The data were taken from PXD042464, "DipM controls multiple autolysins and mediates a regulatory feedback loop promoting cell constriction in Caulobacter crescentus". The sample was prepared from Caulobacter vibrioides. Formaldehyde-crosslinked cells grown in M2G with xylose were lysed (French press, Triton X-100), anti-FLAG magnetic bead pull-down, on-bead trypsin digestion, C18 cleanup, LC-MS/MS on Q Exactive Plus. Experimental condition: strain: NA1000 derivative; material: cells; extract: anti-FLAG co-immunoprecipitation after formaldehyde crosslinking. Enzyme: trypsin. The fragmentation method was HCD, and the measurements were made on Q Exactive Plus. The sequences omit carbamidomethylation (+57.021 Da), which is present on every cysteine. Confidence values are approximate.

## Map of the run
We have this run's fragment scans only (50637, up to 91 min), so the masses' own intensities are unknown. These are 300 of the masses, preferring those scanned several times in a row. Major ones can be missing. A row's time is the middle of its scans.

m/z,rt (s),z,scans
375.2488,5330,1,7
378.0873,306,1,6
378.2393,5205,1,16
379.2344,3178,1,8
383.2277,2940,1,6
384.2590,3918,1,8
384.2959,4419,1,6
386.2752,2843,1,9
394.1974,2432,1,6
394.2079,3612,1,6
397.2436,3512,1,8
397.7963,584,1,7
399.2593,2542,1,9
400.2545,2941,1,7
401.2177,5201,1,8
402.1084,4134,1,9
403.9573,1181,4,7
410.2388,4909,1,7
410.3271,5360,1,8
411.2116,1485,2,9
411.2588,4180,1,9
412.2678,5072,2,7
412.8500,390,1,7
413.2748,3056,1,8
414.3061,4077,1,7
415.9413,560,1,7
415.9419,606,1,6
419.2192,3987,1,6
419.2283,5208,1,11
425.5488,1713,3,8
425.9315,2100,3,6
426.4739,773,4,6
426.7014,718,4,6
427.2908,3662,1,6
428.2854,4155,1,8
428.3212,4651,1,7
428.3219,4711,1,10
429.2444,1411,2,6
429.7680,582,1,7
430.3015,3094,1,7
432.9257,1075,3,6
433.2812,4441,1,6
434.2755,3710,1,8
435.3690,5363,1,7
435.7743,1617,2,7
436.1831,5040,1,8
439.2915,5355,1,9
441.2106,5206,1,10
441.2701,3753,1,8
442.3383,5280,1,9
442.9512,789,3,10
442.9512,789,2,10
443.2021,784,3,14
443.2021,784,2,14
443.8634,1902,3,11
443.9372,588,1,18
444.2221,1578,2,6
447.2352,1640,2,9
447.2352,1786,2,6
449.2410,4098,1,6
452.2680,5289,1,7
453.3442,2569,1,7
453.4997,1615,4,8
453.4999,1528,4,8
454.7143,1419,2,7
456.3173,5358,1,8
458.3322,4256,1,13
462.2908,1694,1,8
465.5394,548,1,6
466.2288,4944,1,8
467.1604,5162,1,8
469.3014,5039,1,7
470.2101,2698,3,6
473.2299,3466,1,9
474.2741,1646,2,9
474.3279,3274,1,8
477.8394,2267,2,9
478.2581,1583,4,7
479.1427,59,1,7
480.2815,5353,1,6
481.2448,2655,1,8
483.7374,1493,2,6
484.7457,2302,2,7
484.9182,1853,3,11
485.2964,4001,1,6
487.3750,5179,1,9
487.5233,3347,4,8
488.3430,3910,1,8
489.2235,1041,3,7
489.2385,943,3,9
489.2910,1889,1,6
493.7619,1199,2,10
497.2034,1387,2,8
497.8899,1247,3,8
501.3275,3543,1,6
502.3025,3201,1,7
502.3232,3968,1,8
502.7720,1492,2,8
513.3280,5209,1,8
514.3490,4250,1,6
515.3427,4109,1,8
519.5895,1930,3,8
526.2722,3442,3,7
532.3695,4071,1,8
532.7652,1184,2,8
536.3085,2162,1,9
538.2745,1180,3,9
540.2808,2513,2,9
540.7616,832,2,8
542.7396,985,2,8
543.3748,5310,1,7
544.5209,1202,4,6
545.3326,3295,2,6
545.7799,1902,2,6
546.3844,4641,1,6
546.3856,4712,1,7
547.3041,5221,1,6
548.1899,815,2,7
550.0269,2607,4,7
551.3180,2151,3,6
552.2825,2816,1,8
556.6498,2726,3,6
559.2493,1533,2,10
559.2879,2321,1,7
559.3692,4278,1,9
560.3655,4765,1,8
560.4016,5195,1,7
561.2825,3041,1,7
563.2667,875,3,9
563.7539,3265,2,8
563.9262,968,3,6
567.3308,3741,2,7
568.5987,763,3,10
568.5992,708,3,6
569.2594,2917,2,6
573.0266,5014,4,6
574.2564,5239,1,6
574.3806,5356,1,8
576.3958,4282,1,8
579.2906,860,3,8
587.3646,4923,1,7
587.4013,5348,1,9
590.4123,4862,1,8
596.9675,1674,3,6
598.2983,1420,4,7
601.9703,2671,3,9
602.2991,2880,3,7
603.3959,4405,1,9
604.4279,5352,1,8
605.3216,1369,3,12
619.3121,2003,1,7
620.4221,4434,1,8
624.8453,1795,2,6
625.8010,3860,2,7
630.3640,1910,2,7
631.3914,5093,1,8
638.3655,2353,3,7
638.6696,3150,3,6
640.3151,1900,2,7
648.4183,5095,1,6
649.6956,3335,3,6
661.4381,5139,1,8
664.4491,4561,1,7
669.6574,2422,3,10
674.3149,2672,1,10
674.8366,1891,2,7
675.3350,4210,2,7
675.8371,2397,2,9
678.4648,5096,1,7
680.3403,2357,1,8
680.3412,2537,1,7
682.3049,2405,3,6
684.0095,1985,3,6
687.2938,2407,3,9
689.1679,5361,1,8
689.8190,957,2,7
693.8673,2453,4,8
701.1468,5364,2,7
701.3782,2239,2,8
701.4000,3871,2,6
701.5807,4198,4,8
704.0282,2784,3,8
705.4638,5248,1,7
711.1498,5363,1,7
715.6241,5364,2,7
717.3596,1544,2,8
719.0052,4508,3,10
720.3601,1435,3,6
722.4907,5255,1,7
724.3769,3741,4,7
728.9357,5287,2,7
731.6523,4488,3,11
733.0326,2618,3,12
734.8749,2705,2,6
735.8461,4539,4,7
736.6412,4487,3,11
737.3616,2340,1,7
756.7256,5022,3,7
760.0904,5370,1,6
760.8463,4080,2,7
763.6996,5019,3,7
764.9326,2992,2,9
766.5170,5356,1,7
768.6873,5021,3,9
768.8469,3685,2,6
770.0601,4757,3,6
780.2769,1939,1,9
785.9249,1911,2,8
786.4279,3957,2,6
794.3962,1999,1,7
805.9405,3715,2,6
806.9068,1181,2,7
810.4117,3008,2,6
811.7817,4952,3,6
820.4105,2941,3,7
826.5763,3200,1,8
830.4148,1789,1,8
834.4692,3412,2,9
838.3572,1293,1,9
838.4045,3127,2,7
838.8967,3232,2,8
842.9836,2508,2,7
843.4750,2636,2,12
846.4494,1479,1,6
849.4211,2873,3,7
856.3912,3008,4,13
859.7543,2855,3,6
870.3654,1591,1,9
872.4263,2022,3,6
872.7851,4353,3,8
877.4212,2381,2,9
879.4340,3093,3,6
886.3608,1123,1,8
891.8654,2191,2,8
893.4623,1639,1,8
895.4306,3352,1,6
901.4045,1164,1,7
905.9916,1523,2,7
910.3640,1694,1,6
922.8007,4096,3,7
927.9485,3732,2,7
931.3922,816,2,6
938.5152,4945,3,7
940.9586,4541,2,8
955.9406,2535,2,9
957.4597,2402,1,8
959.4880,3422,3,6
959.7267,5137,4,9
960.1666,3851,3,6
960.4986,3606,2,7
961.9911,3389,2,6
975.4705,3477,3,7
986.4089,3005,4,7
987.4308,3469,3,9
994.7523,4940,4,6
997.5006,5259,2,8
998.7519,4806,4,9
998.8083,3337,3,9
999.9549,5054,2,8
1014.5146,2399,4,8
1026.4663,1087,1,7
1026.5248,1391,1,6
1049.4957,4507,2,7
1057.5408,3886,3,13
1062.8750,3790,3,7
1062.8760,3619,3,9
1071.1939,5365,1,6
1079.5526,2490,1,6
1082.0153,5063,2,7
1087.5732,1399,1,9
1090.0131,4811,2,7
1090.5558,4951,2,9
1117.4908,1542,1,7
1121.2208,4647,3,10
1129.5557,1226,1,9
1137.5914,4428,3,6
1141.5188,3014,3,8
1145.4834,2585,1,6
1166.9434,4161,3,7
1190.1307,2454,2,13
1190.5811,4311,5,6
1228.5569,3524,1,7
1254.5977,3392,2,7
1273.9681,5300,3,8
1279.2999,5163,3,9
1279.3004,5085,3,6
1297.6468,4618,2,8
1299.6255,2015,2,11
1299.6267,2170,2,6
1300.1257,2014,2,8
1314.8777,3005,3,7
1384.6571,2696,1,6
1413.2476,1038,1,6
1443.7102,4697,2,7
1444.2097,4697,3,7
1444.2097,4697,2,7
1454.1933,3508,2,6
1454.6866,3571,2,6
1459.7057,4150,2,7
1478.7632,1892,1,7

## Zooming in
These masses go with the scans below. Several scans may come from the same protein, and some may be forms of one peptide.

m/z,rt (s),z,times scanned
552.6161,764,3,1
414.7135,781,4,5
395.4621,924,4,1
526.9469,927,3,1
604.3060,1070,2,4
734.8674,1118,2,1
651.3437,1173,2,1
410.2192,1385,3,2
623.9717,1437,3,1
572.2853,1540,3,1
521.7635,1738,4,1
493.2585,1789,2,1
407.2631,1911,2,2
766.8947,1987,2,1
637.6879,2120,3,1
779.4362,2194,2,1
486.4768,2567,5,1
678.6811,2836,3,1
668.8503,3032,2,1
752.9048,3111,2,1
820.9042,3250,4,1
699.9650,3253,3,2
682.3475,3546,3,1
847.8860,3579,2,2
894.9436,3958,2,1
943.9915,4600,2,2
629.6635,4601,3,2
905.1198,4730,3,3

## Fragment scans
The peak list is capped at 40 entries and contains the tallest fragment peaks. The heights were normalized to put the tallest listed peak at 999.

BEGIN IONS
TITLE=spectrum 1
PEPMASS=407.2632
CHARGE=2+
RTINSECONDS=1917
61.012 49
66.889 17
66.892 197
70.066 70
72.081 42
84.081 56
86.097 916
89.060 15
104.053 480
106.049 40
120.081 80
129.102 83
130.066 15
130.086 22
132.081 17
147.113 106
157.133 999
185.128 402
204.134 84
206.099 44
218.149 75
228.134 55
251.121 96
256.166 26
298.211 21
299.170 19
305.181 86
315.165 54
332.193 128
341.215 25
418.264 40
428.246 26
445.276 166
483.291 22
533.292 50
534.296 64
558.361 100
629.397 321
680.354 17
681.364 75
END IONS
Ion assignments:
  147.113 y1 +K
  218.149 y2 +A
  332.193 y3 +N
  445.276 y4 +L
  558.361 y5 +I
  629.397 y6 +A
  185.128 b2 +AL
  256.166 b3 +A
  129.102 y1-18
  130.086 y1-17
  315.165 y3-17
  428.246 y4-17
  157.133 a2
  228.134 int(LN)
  298.211 int(LAI)
  299.170 int(LNA)
  341.215 int(ILN)
  84.081 imm K-17
  86.097 imm L/I
Likeliest peptide: ALAILNAK
Posterior probability: 0.99
Runners-up: n/a
Protein: Serine protease, peptidase family S9A (CCNA_03802, A0A0H3CD87)

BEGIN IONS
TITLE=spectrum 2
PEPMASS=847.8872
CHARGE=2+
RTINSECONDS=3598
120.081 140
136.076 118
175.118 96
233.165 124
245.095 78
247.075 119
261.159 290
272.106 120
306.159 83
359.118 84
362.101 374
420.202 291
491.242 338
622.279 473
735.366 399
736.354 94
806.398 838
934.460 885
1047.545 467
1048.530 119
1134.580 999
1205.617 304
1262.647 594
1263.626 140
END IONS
Ion assignments:
  175.118 y1 +R
  420.202 y4 +GMG
  491.242 y5 +A
  622.279 y6 +M
  735.366 y7 +I
  806.398 y8 +A
  934.460 y9 +Q
  1047.545 y10 +L
  1134.580 y11 +S
  1205.617 y12 +A
  1262.647 y13 +G
  247.075 b2 +MD
  362.101 b3 +D
  359.118 int(DDAG)
Likeliest peptide: MDDAGASLQAIMAGMGR
Posterior probability: 0.99
Runners-up: n/a
Protein: Gamma-glutamyl phosphate reductase (proA, A0A0H3CF85)

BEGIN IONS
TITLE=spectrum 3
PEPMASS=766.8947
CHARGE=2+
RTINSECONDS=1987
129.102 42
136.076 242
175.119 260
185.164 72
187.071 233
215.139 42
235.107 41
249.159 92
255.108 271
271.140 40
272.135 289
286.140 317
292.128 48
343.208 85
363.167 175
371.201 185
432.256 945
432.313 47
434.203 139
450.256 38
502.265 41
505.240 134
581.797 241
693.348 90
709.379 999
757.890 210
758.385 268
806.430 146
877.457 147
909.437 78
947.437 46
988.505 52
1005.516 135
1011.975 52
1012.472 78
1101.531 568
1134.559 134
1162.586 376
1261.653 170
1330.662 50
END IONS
Ion assignments:
  175.119 y1 +R
  432.256 y4 +GSL
  909.437 y9
  1162.586 y12 +PGV
  581.797 y12(2+)
  1261.653 y13 +V
  709.379 y14(2+) +R
  272.135 b2 +DR
  371.201 b3 +V
  1101.531 b11
  255.108 b2-17
  343.208 a3
  757.890 precursor-18(2+)
  758.385 precursor-17(2+)
  235.107 int(SF)
  363.167 int(SFAG)
Likeliest peptide: DRVPGVSFAGDGSLR
Posterior probability: 0.90
Runners-up: n/a
Protein: Serine protease, peptidase family S9A (CCNA_03802, A0A0H3CD87)

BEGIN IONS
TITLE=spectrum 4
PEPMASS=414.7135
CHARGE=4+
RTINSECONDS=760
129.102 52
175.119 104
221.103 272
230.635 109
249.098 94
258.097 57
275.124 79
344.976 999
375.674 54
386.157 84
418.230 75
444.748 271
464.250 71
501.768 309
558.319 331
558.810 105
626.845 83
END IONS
Ion assignments:
  175.119 y1 +R
  230.635 y3(2+) +RE
  444.748 y7(2+)
  501.768 y8(2+) +N
  558.319 y9(2+) +L
  626.845 y10(2+) +H
  418.230 y10(3+)
  249.098 b2-18
  386.157 b3-18
  375.674 b6-18(2+)
  275.124 int(HH)
Likeliest peptide: EHHHLNSLIDRER
Posterior probability: 0.99
Runners-up: n/a
Protein: Metal-dependent hydrolase (CCNA_01406, A0A0H3C6G1)

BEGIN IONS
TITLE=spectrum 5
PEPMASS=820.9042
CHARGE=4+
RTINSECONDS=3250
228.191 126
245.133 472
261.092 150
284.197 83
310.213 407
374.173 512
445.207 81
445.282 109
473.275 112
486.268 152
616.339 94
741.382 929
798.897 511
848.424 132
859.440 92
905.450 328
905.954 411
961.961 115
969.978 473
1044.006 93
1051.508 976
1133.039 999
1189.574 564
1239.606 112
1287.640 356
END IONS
Ion assignments:
  741.382 y15(2+)
  798.897 y16(2+) +D
  848.424 y17(2+) +V
  905.450 y18(2+) +N
  969.978 y19(2+) +E
  1051.508 y20(2+) +Y
  1133.039 y21(2+) +Y
  1189.574 y22(2+) +L
  1287.640 y24(2+) +PV
  245.133 b2 +LM
  374.173 b3 +E
  261.092 int(ME)
  310.213 int(PVL)
  473.275 int(YPVL)
  905.954 y18(2+)+i
Likeliest peptide: LMELGYPVLYYENVDGGHAASANLAETARR
Posterior probability: 0.90
Runners-up: n/a
Protein: Serine protease, peptidase family S9A (CCNA_03802, A0A0H3CD87)

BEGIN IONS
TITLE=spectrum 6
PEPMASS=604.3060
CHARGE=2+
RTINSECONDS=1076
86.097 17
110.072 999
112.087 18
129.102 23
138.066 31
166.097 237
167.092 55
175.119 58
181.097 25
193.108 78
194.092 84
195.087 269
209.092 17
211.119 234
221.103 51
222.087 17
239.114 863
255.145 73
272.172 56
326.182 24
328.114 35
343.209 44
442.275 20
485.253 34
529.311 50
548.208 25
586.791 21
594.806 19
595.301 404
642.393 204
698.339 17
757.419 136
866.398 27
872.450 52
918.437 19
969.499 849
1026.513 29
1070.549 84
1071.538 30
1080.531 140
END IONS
Ion assignments:
  175.119 y1 +R
  272.172 y2 +P
  343.209 y3 +A
  442.275 y4 +V
  529.311 y5 +S
  642.393 y6 +L
  757.419 y7 +D
  872.450 y8 +D
  969.499 y9 +P
  485.253 y9(2+)
  1070.549 y10 +T
  239.114 b2 +HT
  255.145 y2-17
  326.182 y3-17
  221.103 b2-18
  548.208 b5-18
  918.437 b9-18
  211.119 a2
  595.301 precursor-18(2+)
  328.114 int(PDD)
  86.097 imm L/I
  110.072 imm H
  112.087 imm R-17
Likeliest peptide: HTPDDLSVAPR
Posterior probability: 0.99
Runners-up: n/a
Protein: Metal-dependent hydrolase (CCNA_01406, A0A0H3C6G1)

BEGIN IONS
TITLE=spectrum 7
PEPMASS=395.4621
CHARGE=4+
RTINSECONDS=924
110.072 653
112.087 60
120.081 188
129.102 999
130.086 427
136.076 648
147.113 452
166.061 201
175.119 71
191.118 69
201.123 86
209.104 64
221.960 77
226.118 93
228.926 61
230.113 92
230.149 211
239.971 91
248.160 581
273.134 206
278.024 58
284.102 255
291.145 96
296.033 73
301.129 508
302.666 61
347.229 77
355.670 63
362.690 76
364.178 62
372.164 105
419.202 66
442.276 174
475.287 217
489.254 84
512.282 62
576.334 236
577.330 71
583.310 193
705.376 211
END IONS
Ion assignments:
  147.113 y1 +K
  248.160 y2 +T
  347.229 y3 +V
  475.287 y5 +GA
  576.334 y6 +T
  705.376 y7 +E
  583.310 y11(2+)
  489.254 y13(3+) +YH
  129.102 y1-18
  130.086 y1-17
  230.149 y2-18
  201.123 y4-17(2+)
  209.104 int(HA)
  230.113 int(TGA)
  273.134 int(YH-28)
  301.129 int(YH)
  372.164 int(YHA)
  110.072 imm H
  120.081 imm F
  136.076 imm Y
Likeliest peptide: LYHAFNKETGAVTK
Posterior probability: 0.99
Runners-up: n/a
Protein: Ribonucleoside-diphosphate reductase subunit beta (CCNA_00261, A0A0H3C4U9)

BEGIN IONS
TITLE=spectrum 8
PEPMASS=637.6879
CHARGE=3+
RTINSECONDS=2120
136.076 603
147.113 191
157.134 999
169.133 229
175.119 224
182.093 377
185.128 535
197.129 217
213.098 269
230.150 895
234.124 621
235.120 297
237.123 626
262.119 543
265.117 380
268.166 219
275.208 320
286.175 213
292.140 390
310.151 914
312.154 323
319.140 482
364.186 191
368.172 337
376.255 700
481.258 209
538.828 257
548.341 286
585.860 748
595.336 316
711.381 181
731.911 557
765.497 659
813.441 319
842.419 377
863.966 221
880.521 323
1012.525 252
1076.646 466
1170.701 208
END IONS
Ion assignments:
  213.098 y2 +HG
  310.151 y3 +P
  1170.701 y11
  585.860 y11(2+)
  731.911 y13(2+) +YE
  813.441 y14(2+) +Y
  863.966 y15(2+) +T
  185.128 b2 +AL
  286.175 b3 +T
  292.140 y3-18
  268.166 b3-18
  157.134 a2
  136.076 imm Y
Likeliest peptide: ALTYYEPGLRPVLKPHG
Posterior probability: 0.90
Runners-up: n/a
Protein: Small ribosomal subunit protein uS9 (rpsI, B8H554)

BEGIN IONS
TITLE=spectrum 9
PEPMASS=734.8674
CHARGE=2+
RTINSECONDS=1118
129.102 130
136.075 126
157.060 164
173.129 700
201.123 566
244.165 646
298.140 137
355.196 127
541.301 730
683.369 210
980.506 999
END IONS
Ion assignments:
  244.165 y2 +PK
  541.301 y5 +PAE
  683.369 y7 +AA
  980.506 y10 +PEA
  201.123 b2 +SL
  129.102 y1-18
  355.196 y3-18
  173.129 a2
  298.140 int(PEA)
Likeliest peptide: SLSSNPEAAAPAEPK
Posterior probability: 0.90
Runners-up: n/a
Protein: Small ribosomal subunit protein uS9 (rpsI, B8H554)

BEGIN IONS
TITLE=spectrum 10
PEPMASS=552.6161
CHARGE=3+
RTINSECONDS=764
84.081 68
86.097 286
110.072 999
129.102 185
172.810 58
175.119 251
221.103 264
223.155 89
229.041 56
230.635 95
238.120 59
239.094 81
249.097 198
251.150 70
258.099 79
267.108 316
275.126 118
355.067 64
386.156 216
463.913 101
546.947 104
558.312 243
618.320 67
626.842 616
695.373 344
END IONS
Same neutral mass as scan 4, at another charge and at about the same time. The peaks in common include that scan's y1, y3(2+), y9(2+) and y10(2+).
Ion assignments:
  175.119 y1 +R
  230.635 y3(2+) +RE
  558.312 y9(2+)
  626.842 y10(2+) +H
  695.373 y11(2+) +H
  463.913 y11(3+)
  267.108 b2 +EH
  249.097 b2-18
  386.156 b3-18
  546.947 precursor-17(3+)
  223.155 int(HL-28)
  251.150 int(HL)
  275.126 int(HH)
  86.097 imm L/I
  110.072 imm H
Likeliest peptide: EHHHLNSLIDRER
Posterior probability: 0.90
Runners-up: n/a
Protein: Metal-dependent hydrolase (CCNA_01406, A0A0H3C6G1)

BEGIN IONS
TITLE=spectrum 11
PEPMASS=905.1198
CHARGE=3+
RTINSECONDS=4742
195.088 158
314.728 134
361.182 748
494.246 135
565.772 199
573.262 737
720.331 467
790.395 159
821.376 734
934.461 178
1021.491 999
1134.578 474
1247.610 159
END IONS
Ion assignments:
  361.182 y3 +GER
  573.262 y5 +PD
  720.331 y6 +F
  821.376 y7 +T
  934.461 y8 +L
  1021.491 y9 +S
  1134.578 y10 +L
  195.088 b2 +GH
  494.246 b4 +WL
  1247.610 b13
  790.395 b16(2+) +FNA
  565.772 b12-18(2+)
Likeliest peptide: GHWLGGDPVGTAVFNALSLTFPDGER
Posterior probability: 0.90
Runners-up: n/a
Protein: Metal-dependent hydrolase (CCNA_01406, A0A0H3C6G1)

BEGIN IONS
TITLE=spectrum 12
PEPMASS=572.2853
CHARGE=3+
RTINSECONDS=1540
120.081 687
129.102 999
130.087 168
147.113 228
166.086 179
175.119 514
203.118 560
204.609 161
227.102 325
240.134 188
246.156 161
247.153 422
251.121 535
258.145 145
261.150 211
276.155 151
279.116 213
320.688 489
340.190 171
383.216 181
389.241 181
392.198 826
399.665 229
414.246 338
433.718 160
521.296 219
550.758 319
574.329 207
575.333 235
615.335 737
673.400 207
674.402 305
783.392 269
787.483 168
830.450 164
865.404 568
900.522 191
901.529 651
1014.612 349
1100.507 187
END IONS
Ion assignments:
  147.113 y1 +K
  276.155 y2 +E
  389.241 y3 +I
  615.335 y5 +PE
  204.609 b3(2+) +HRN
  521.296 b4 +L
  261.150 b4(2+)
  783.392 b6 +FD
  392.198 b6(2+)
  1100.507 b9 +TTD
  550.758 b9(2+)
  129.102 y1-18
  130.087 y1-17
  258.145 y2-18
  433.718 b7-18(2+)
  120.081 imm F
Likeliest peptide: HRNLFDTTDPEIEK
Posterior probability: 0.99
Runners-up: n/a
Protein: Metal-dependent hydrolase (CCNA_01406, A0A0H3C6G1)

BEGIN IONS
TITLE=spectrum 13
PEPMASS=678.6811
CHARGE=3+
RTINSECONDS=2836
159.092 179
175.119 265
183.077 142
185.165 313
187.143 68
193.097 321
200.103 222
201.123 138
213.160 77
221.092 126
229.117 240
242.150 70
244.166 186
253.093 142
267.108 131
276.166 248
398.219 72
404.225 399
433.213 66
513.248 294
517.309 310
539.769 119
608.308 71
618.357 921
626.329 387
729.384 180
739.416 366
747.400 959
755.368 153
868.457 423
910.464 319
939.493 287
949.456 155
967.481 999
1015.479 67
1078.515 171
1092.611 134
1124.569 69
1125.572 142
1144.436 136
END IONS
Ion assignments:
  175.119 y1 +R
  276.166 y2 +T
  404.225 y3 +Q
  517.309 y4 +L
  618.357 y5 +T
  747.400 y6 +E
  910.464 y7 +Y
  967.481 y8 +G
  398.219 b3 +LFH
  513.248 b4 +D
  626.329 b5 +L
  739.416 b6 +L
  868.457 b7 +E
  939.493 b8 +A
  1124.569 b10 +QG
  729.384 y6-18
  1078.515 y9-17
  193.097 int(GY-28)
  200.103 int(AQ)
  201.123 int(DL-28)
  221.092 int(GY)
  229.117 int(DL)
  242.150 int(LQ)
  253.093 int(HD)
Likeliest peptide: LFHDLLEAQGYETLQTR
Posterior probability: 0.99
Runners-up: n/a
Protein: Response regulator receiver protein DivK (divK, A0A0H3C9D0)

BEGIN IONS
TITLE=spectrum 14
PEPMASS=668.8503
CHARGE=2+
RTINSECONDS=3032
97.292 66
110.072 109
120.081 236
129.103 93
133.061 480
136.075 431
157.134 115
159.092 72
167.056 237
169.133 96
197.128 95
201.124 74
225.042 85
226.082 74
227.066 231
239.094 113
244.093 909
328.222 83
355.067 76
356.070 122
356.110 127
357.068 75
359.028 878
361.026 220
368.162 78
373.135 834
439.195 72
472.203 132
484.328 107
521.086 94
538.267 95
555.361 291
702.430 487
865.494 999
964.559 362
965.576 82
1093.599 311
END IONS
Ion assignments:
  328.222 y3 +PVL
  484.328 y4 +R
  555.361 y5 +A
  702.430 y6 +F
  865.494 y7 +Y
  964.559 y8 +V
  1093.599 y9 +E
  244.093 b2 +DQ
  373.135 b3 +E
  472.203 b4 +V
  226.082 b2-18
  227.066 b2-17
  356.110 b3-17
  169.133 int(PV-28)
  197.128 int(PV)
  120.081 imm F
  136.075 imm Y
Likeliest peptide: DQEVYFARPVL
Posterior probability: 0.99
Runners-up: n/a
Protein: Small ribosomal subunit protein uS9 (rpsI, B8H554)

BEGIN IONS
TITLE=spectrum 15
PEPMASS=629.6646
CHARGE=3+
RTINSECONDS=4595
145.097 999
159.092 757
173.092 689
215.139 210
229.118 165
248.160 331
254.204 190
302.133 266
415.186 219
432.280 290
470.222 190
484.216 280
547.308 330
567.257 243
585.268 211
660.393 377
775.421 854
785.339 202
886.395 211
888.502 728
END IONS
Ion assignments:
  248.160 y2 +TK
  432.280 y4 +AL
  547.308 y5 +D
  660.393 y6 +I
  775.421 y7 +D
  888.502 y8 +L
  173.092 b2 +TA
  302.133 b3 +E
  470.222 b5 +PA
  785.339 b7 +WE
  886.395 b8 +T
  145.097 a2
  215.139 int(TI)
  229.118 int(LD)
  484.216 int(EPAW)
  585.268 int(PAWET)
  159.092 imm W
Likeliest peptide: TAEPAWETILDIDALTK
Posterior probability: 0.99
Runners-up: n/a
Protein: Serine protease, peptidase family S9A (CCNA_03802, A0A0H3CD87)

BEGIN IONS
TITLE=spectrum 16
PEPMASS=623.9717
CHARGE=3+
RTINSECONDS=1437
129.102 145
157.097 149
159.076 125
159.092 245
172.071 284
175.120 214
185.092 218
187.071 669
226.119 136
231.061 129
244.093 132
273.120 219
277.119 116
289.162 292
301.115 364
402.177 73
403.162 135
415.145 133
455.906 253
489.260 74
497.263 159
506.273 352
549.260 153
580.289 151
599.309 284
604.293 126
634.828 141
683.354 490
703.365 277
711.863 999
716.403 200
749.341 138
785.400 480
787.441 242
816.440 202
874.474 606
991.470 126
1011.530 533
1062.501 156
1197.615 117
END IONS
Ion assignments:
  175.120 y1 +R
  289.162 y2 +N
  716.403 y6
  787.441 y7 +A
  874.474 y8 +S
  1011.530 y9 +H
  506.273 y9(2+)
  1197.615 y10 +W
  599.309 y10(2+)
  634.828 y11(2+) +A
  683.354 y12(2+) +P
  711.863 y13(2+) +G
  785.400 y14(2+) +F
  172.071 b3 +GGG
  301.115 b4 +E
  497.263 y9-18(2+)
  273.120 a4
  159.076 int(SA)
  187.071 int(GE)
  226.119 int(GPA)
  244.093 int(EN)
  277.119 int(EF)
  159.092 imm W
Likeliest peptide: GGGEFGPAWHSAGLKENR
Posterior probability: 0.99
Runners-up: n/a
Protein: Serine protease, peptidase family S9A (CCNA_03802, A0A0H3CD87)

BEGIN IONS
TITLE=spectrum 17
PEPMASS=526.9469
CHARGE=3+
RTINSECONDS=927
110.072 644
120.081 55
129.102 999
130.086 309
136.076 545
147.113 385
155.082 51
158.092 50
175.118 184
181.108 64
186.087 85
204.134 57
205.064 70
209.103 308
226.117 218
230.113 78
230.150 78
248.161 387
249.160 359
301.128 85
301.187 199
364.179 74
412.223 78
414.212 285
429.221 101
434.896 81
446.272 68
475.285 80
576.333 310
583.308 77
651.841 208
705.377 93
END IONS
Same neutral mass as scan 7, in a different charge state and at about the same time. Shared peaks include scan 7's y1, y2, y5, y6, y7 and y11(2+).
Ion assignments:
  147.113 y1 +K
  248.161 y2 +T
  475.285 y5 +GAV
  576.333 y6 +T
  705.377 y7 +E
  583.308 y11(2+)
  651.841 y12(2+) +H
  434.896 y12(3+)
  414.212 b3 +LYH
  129.102 y1-18
  130.086 y1-17
  230.150 y2-18
  429.221 b7-17(2+)
  249.160 a2
  181.108 int(HA-28)
  209.103 int(HA)
  230.113 int(TGA)
  301.128 int(YH)
  110.072 imm H
  120.081 imm F
  136.076 imm Y
Likeliest peptide: LYHAFNKETGAVTK
Posterior probability: 0.99
Runners-up: n/a
Protein: Ribonucleoside-diphosphate reductase subunit beta (CCNA_00261, A0A0H3C4U9)

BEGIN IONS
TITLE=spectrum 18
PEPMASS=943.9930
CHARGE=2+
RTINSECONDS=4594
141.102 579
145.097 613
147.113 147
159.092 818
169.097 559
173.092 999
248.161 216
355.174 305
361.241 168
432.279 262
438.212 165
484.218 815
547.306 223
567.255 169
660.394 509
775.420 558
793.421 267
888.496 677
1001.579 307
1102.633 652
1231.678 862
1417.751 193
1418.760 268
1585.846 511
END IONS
Same neutral mass as scan 15, in a different charge state and at about the same time. Shared peaks include that scan's b2, y2, y4, y5, y6, y7 and y8.
Ion assignments:
  147.113 y1 +K
  248.161 y2 +T
  361.241 y3 +L
  432.279 y4 +A
  547.306 y5 +D
  660.394 y6 +I
  775.420 y7 +D
  888.496 y8 +L
  1001.579 y9 +I
  1102.633 y10 +T
  1231.678 y11 +E
  1417.751 y12 +W
  1585.846 y14 +PA
  793.421 y14(2+)
  173.092 b2 +TA
  145.097 a2
  141.102 int(PA-28)
  169.097 int(PA)
  355.174 int(PAW)
  484.218 int(EPAW)
  159.092 imm W
  1418.760 y12+i
Likeliest peptide: TAEPAWETILDIDALTK
Posterior probability: 0.99
Runners-up: n/a
Protein: Serine protease, peptidase family S9A (CCNA_03802, A0A0H3CD87)

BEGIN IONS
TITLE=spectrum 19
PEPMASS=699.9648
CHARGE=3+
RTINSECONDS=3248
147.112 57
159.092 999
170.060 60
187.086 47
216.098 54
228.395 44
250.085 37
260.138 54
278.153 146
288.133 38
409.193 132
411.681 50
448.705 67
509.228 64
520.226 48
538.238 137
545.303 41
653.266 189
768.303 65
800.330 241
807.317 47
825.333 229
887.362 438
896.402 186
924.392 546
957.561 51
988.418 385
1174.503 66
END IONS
Ion assignments:
  147.112 y1 +K
  278.153 y2 +M
  409.193 y3 +M
  538.238 y4 +E
  800.330 y6 +FD
  887.362 y7 +S
  988.418 y8 +T
  1174.503 y9 +W
  509.228 b4
  768.303 b7 +GSD
  825.333 b8 +G
  924.392 b9 +V
  520.226 y4-18
  807.317 b8-18
  896.402 a9
  260.138 int(WT-28)
  288.133 int(WT)
  159.092 imm W
Likeliest peptide: GQWHGSDGVWTSFDEMMK
Posterior probability: 0.99
Runners-up: n/a
Protein: Ribonucleoside-diphosphate reductase subunit beta (CCNA_00261, A0A0H3C4U9)

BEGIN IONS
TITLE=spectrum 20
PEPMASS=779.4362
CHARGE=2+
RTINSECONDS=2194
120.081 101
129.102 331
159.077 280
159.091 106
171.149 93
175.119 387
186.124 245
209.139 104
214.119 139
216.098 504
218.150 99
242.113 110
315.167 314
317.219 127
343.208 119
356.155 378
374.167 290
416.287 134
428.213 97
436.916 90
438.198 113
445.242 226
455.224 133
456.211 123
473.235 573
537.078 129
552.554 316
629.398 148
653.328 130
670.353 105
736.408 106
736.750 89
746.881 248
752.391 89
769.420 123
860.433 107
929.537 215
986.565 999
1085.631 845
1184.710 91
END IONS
Ion assignments:
  218.150 y2 +AK
  317.219 y3 +V
  416.287 y4 +V
  629.398 y7 +AAA
  929.537 y10 +NSV
  986.565 y11 +G
  1085.631 y12 +V
  1184.710 y13 +V
  159.077 b2 +SA
  374.167 b4 +TN
  473.235 b5 +V
  129.102 y1-18
  242.113 b3-18
  356.155 b4-18
  455.224 b5-18
  456.211 b5-17
  445.242 a5
  186.124 int(NV-28)
  214.119 int(NV)
  216.098 int(TN)
  315.167 int(TNV)
Likeliest peptide: SATNVVGNSVAAAVVAK
Posterior probability: 0.99
Runners-up: n/a
Protein: C4-dicarboxylate transport protein (CCNA_00264, A0A0H3C369)

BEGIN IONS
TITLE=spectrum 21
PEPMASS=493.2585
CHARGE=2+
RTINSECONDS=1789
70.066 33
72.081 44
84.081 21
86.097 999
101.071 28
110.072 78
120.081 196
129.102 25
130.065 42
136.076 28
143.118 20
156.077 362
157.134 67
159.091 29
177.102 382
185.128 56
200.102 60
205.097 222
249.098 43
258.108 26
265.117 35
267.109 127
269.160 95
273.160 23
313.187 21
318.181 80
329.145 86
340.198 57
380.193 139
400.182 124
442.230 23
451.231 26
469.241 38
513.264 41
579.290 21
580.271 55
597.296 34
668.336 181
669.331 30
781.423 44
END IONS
Ion assignments:
  156.077 y1 +H
  269.160 y2 +I
  340.198 y3 +A
  469.241 y4 +E
  597.296 y5 +Q
  668.336 y6 +A
  781.423 y7 +I
  205.097 b2 +GF
  318.181 b3 +I
  451.231 y4-18
  579.290 y5-18
  580.271 y5-17
  177.102 a2
  157.134 int(IA-28)
  185.128 int(IA)
  200.102 int(AQ)
  258.108 int(QE)
  313.187 int(IAQ)
  329.145 int(AQE)
  400.182 int(AQEA)
  442.230 int(IAQE)
  86.097 imm L/I
  101.071 imm Q
  110.072 imm H
  120.081 imm F
Likeliest peptide: GFIAQEAIH
Posterior probability: 0.99
Runners-up: n/a
Protein: Metal-dependent hydrolase (CCNA_01406, A0A0H3C6G1)

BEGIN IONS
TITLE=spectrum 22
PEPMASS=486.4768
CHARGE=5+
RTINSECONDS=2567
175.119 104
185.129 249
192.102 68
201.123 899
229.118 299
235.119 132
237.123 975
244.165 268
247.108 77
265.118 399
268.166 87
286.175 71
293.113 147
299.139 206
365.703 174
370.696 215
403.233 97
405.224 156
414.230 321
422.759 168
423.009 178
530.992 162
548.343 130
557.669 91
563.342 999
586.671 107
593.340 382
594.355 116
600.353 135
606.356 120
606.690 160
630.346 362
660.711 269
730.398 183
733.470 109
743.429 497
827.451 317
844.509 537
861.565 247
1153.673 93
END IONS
Compared with scan 8, the neutral mass is about 517.31 Da heavier. Recurring here: scan 8's b2 and b3. Moved by the same mass, divided by the ion's charge: that scan's y2 to 730.398 (y6 here), y3 to 827.451 (y7 here), y11(2+) to 844.509 (y15(2+) here).
Ion assignments:
  175.119 y1 +R
  593.340 y5
  730.398 y6 +H
  365.703 y6(2+)
  827.451 y7 +P
  414.230 y7(2+)
  530.992 y14(3+)
  844.509 y15(2+) +P
  563.342 y15(3+)
  606.356 y16(3+) +E
  660.711 y17(3+) +Y
  185.129 b2 +AL
  286.175 b3 +T
  405.224 y7-18(2+)
  268.166 b3-18
  235.119 int(PH)
  237.123 int(TY-28)
  247.108 int(TY-18)
  265.118 int(TY)
  293.113 int(YE)
  606.690 y16(3+)+i
Likeliest peptide: ALTYYEPGLRPVLKPHGFLTR
Posterior probability: 0.99
Runners-up: n/a
Protein: Small ribosomal subunit protein uS9 (rpsI, B8H554)

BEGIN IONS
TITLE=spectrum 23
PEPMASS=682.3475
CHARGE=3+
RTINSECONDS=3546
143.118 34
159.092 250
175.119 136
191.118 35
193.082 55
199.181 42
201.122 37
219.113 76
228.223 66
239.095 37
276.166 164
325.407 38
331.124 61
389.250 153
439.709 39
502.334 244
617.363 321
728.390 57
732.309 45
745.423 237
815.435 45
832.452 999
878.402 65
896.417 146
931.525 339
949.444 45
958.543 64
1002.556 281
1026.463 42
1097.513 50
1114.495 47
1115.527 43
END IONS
Ion assignments:
  175.119 y1 +R
  276.166 y2 +T
  389.250 y3 +I
  502.334 y4 +L
  617.363 y5 +D
  745.423 y6 +Q
  832.452 y7 +S
  931.525 y8 +V
  1002.556 y9 +A
  896.417 b7
  728.390 y6-17
  878.402 b7-18
  439.709 b7-18(2+)
  1026.463 b8-17
  191.118 int(FA-28)
  219.113 int(FA)
  331.124 int(SQD)
Likeliest peptide: QKVYDDFFAVSQDLITR
Posterior probability: 0.99
Runners-up: n/a
Protein: Serine protease, peptidase family S9A (CCNA_03802, A0A0H3CD87)

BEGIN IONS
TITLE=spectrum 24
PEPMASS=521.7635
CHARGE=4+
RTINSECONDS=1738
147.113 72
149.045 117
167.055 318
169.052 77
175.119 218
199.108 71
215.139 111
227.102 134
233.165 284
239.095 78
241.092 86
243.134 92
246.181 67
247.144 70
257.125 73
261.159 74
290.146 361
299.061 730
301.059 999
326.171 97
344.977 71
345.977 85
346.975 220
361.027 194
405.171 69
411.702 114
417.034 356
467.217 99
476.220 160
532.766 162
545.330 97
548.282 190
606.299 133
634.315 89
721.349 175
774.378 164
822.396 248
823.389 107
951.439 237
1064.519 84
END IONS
Ion assignments:
  175.119 y1 +R
  290.146 y2 +D
  405.171 y3 +D
  634.315 y5 +TK
  721.349 y6 +S
  822.396 y7 +T
  411.702 y7(2+)
  951.439 y8 +E
  476.220 y8(2+)
  1064.519 y9 +I
  532.766 y9(2+)
  606.299 y10(2+) +F
  257.125 b3 +AGQ
  548.282 b5 +KY
  774.378 b7 +PE
  467.217 y8-18(2+)
  326.171 int(PEV)
Likeliest peptide: AGQKYPEVFIETSTKDDR
Posterior probability: 0.99
Runners-up: n/a
Protein: Serine protease, peptidase family S9A (CCNA_03802, A0A0H3CD87)

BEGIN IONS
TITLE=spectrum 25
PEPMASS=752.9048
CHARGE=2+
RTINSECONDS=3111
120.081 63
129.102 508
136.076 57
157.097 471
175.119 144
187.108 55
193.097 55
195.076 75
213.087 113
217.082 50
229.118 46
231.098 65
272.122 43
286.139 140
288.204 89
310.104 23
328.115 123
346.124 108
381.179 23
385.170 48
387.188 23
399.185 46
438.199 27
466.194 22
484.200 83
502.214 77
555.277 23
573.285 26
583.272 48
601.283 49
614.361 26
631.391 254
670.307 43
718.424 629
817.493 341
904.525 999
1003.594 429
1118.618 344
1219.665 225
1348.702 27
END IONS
Ion assignments:
  175.119 y1 +R
  288.204 y2 +L
  631.391 y5 +PFV
  718.424 y6 +S
  817.493 y7 +V
  904.525 y8 +S
  1003.594 y9 +V
  1118.618 y10 +D
  1219.665 y11 +T
  1348.702 y12 +E
  157.097 b2 +GV
  286.139 b3 +E
  387.188 b4 +T
  502.214 b5 +D
  601.283 b6 +V
  614.361 y5-17
  484.200 b5-18
  583.272 b6-18
  670.307 b7-18
  129.102 a2
  573.285 a6
  187.108 int(VS)
  213.087 int(ET-18)
  217.082 int(TD)
  229.118 int(VE)
  231.098 int(ET)
  328.115 int(ETD-18)
  346.124 int(ETD)
  120.081 imm F
Likeliest peptide: GVETDVSVSPFVLR
Posterior probability: 0.99
Runners-up: n/a
Protein: Serine protease, peptidase family S9A (CCNA_03802, A0A0H3CD87)

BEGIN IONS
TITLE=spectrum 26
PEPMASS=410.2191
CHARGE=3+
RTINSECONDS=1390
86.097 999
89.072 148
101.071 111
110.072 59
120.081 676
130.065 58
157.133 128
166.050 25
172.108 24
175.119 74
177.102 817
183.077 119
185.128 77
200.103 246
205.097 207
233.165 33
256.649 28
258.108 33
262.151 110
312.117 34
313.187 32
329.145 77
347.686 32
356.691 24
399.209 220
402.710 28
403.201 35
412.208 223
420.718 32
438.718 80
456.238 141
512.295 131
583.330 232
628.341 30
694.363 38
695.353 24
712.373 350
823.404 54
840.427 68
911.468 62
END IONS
Relative to scan 21, this peptide measures about 243.13 Da heavier. Shared peaks include scan 21's b2. Moved by the same mass: that scan's y1 to 399.209 (y3 here), y2 to 512.295 (y4 here), y3 to 583.330 (y5 here), y4 to 712.373 (y6 here), y5 to 840.427 (y7 here).
Ion assignments:
  175.119 y1 +R
  262.151 y2 +S
  399.209 y3 +H
  512.295 y4 +I
  256.649 y4(2+)
  583.330 y5 +A
  712.373 y6 +E
  356.691 y6(2+)
  840.427 y7 +Q
  420.718 y7(2+)
  911.468 y8 +A
  456.238 y8(2+)
  205.097 b2 +GF
  694.363 y6-18
  695.353 y6-17
  347.686 y6-18(2+)
  823.404 y7-17
  412.208 y7-17(2+)
  177.102 a2
  157.133 int(IA-28)
  172.108 int(AQ-28)
  185.128 int(IA)
  200.103 int(AQ)
  258.108 int(QE)
  313.187 int(IAQ)
  329.145 int(AQE)
  86.097 imm L/I
  101.071 imm Q
  110.072 imm H
  120.081 imm F
Likeliest peptide: GFIAQEAIHSR
Posterior probability: 0.99
Runners-up: n/a
Protein: Metal-dependent hydrolase (CCNA_01406, A0A0H3C6G1)

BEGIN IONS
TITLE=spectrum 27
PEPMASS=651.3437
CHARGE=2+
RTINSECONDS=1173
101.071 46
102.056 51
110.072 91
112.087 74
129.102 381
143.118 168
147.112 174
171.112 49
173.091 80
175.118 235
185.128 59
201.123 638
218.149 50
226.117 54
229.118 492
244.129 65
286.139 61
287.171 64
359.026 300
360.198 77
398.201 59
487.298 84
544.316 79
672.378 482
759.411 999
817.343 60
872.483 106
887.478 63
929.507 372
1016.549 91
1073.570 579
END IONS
Ion assignments:
  175.118 y1 +R
  487.298 y5
  672.378 y7 +GQ
  759.411 y8 +S
  872.483 y9 +L
  929.507 y10 +G
  1016.549 y11 +S
  1073.570 y12 +G
  229.118 b2 +VE
  286.139 b3 +G
  201.123 a2
  143.118 int(GL-28)
  171.112 int(GL)
  185.128 int(AI)
  101.071 imm Q
  102.056 imm E
  112.087 imm R-17
Likeliest peptide: VEGSGLSGQAGAIR
Posterior probability: 0.99
Runners-up: n/a
Protein: Small ribosomal subunit protein uS9 (rpsI, B8H554)

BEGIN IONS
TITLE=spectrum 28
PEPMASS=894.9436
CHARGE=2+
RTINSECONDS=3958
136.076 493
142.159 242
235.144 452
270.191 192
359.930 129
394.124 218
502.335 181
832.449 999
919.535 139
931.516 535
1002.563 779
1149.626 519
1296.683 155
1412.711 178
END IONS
Compared with scan 23, the neutral mass is about 256.15 Da lighter. Recurring here: that scan's y4, y7, y8 and y9.
Ion assignments:
  502.335 y4
  832.449 y7 +SQD
  931.516 y8 +V
  1002.563 y9 +A
  1149.626 y10 +F
  1296.683 y11 +F
  235.144 a2
  394.124 int(YDD)
  136.076 imm Y
Likeliest peptide: VYDDFFAVSQDLITR
Posterior probability: 0.90
Runners-up: n/a
Protein: Serine protease, peptidase family S9A (CCNA_03802, A0A0H3CD87)

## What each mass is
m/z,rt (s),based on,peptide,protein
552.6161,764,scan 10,EHHHLNSLIDRER,Metal-dependent hydrolase (A0A0H3C6G1)
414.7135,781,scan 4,EHHHLNSLIDRER,Metal-dependent hydrolase (A0A0H3C6G1)
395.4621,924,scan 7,LYHAFNKETGAVTK,Ribonucleoside-diphosphate reductase subunit beta (A0A0H3C4U9)
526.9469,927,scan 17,LYHAFNKETGAVTK,Ribonucleoside-diphosphate reductase subunit beta (A0A0H3C4U9)
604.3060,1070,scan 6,HTPDDLSVAPR,Metal-dependent hydrolase (A0A0H3C6G1)
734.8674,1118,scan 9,SLSSNPEAAAPAEPK,rpsI
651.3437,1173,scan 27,VEGSGLSGQAGAIR,rpsI
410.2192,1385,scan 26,GFIAQEAIHSR,Metal-dependent hydrolase (A0A0H3C6G1)
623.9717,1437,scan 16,GGGEFGPAWHSAGLKENR,"Serine protease, peptidase family S9A (A0A0H3CD87)"
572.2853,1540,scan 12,HRNLFDTTDPEIEK,Metal-dependent hydrolase (A0A0H3C6G1)
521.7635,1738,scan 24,AGQKYPEVFIETSTKDDR,"Serine protease, peptidase family S9A (A0A0H3CD87)"
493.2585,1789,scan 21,GFIAQEAIH,Metal-dependent hydrolase (A0A0H3C6G1)
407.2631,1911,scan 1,ALAILNAK,"Serine protease, peptidase family S9A (A0A0H3CD87)"
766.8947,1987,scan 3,DRVPGVSFAGDGSLR,"Serine protease, peptidase family S9A (A0A0H3CD87)"
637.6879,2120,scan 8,ALTYYEPGLRPVLKPHG,rpsI
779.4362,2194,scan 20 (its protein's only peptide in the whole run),SATNVVGNSVAAAVVAK,C4-dicarboxylate transport protein (A0A0H3C369) (rests on one peptide)
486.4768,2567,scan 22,ALTYYEPGLRPVLKPHGFLTR,rpsI
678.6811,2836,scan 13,LFHDLLEAQGYETLQTR,divK
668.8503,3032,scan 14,DQEVYFARPVL,rpsI
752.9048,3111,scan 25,GVETDVSVSPFVLR,"Serine protease, peptidase family S9A (A0A0H3CD87)"
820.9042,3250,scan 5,LMELGYPVLYYENVDGGHAASANLAETARR,"Serine protease, peptidase family S9A (A0A0H3CD87)"
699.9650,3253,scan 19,GQWHGSDGVWTSFDEMMK,Ribonucleoside-diphosphate reductase subunit beta (A0A0H3C4U9)
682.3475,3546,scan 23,QKVYDDFFAVSQDLITR,"Serine protease, peptidase family S9A (A0A0H3CD87)"
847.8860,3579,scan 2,MDDAGASLQAIMAGMGR,proA
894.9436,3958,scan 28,VYDDFFAVSQDLITR,"Serine protease, peptidase family S9A (A0A0H3CD87)"
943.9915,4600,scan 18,TAEPAWETILDIDALTK,"Serine protease, peptidase family S9A (A0A0H3CD87)"
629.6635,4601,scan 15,TAEPAWETILDIDALTK,"Serine protease, peptidase family S9A (A0A0H3CD87)"
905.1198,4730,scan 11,GHWLGGDPVGTAVFNALSLTFPDGER,Metal-dependent hydrolase (A0A0H3C6G1)

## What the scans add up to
- Scans 1, 3, 5, 15, 16, 18, 23, 24, 25 and 28: 9 peptides of Serine protease, peptidase family S9A (CCNA_03802, A0A0H3CD87). These scans cover residues 88-110, 133-149, 254-267, 529-563, 645-662 and 675-704 of its 718 residues.
- Scans 4, 6, 10, 11, 12, 21 and 26: 6 peptides of Metal-dependent hydrolase (CCNA_01406, A0A0H3C6G1). These scans cover residues 9-19, 31-56, 79-102 and 148-161 of its 285 residues.
- Scans 7, 17 and 19: 2 peptides of Ribonucleoside-diphosphate reductase subunit beta (CCNA_00261, A0A0H3C4U9). These scans cover residues 211-224 and 320-337 of its 347 residues.
- Scans 8, 9, 14, 22 and 27: 5 peptides of Small ribosomal subunit protein uS9 (rpsI, B8H554). These scans cover residues 12-26, 61-71, 94-107 and 113-133 of its 157 residues.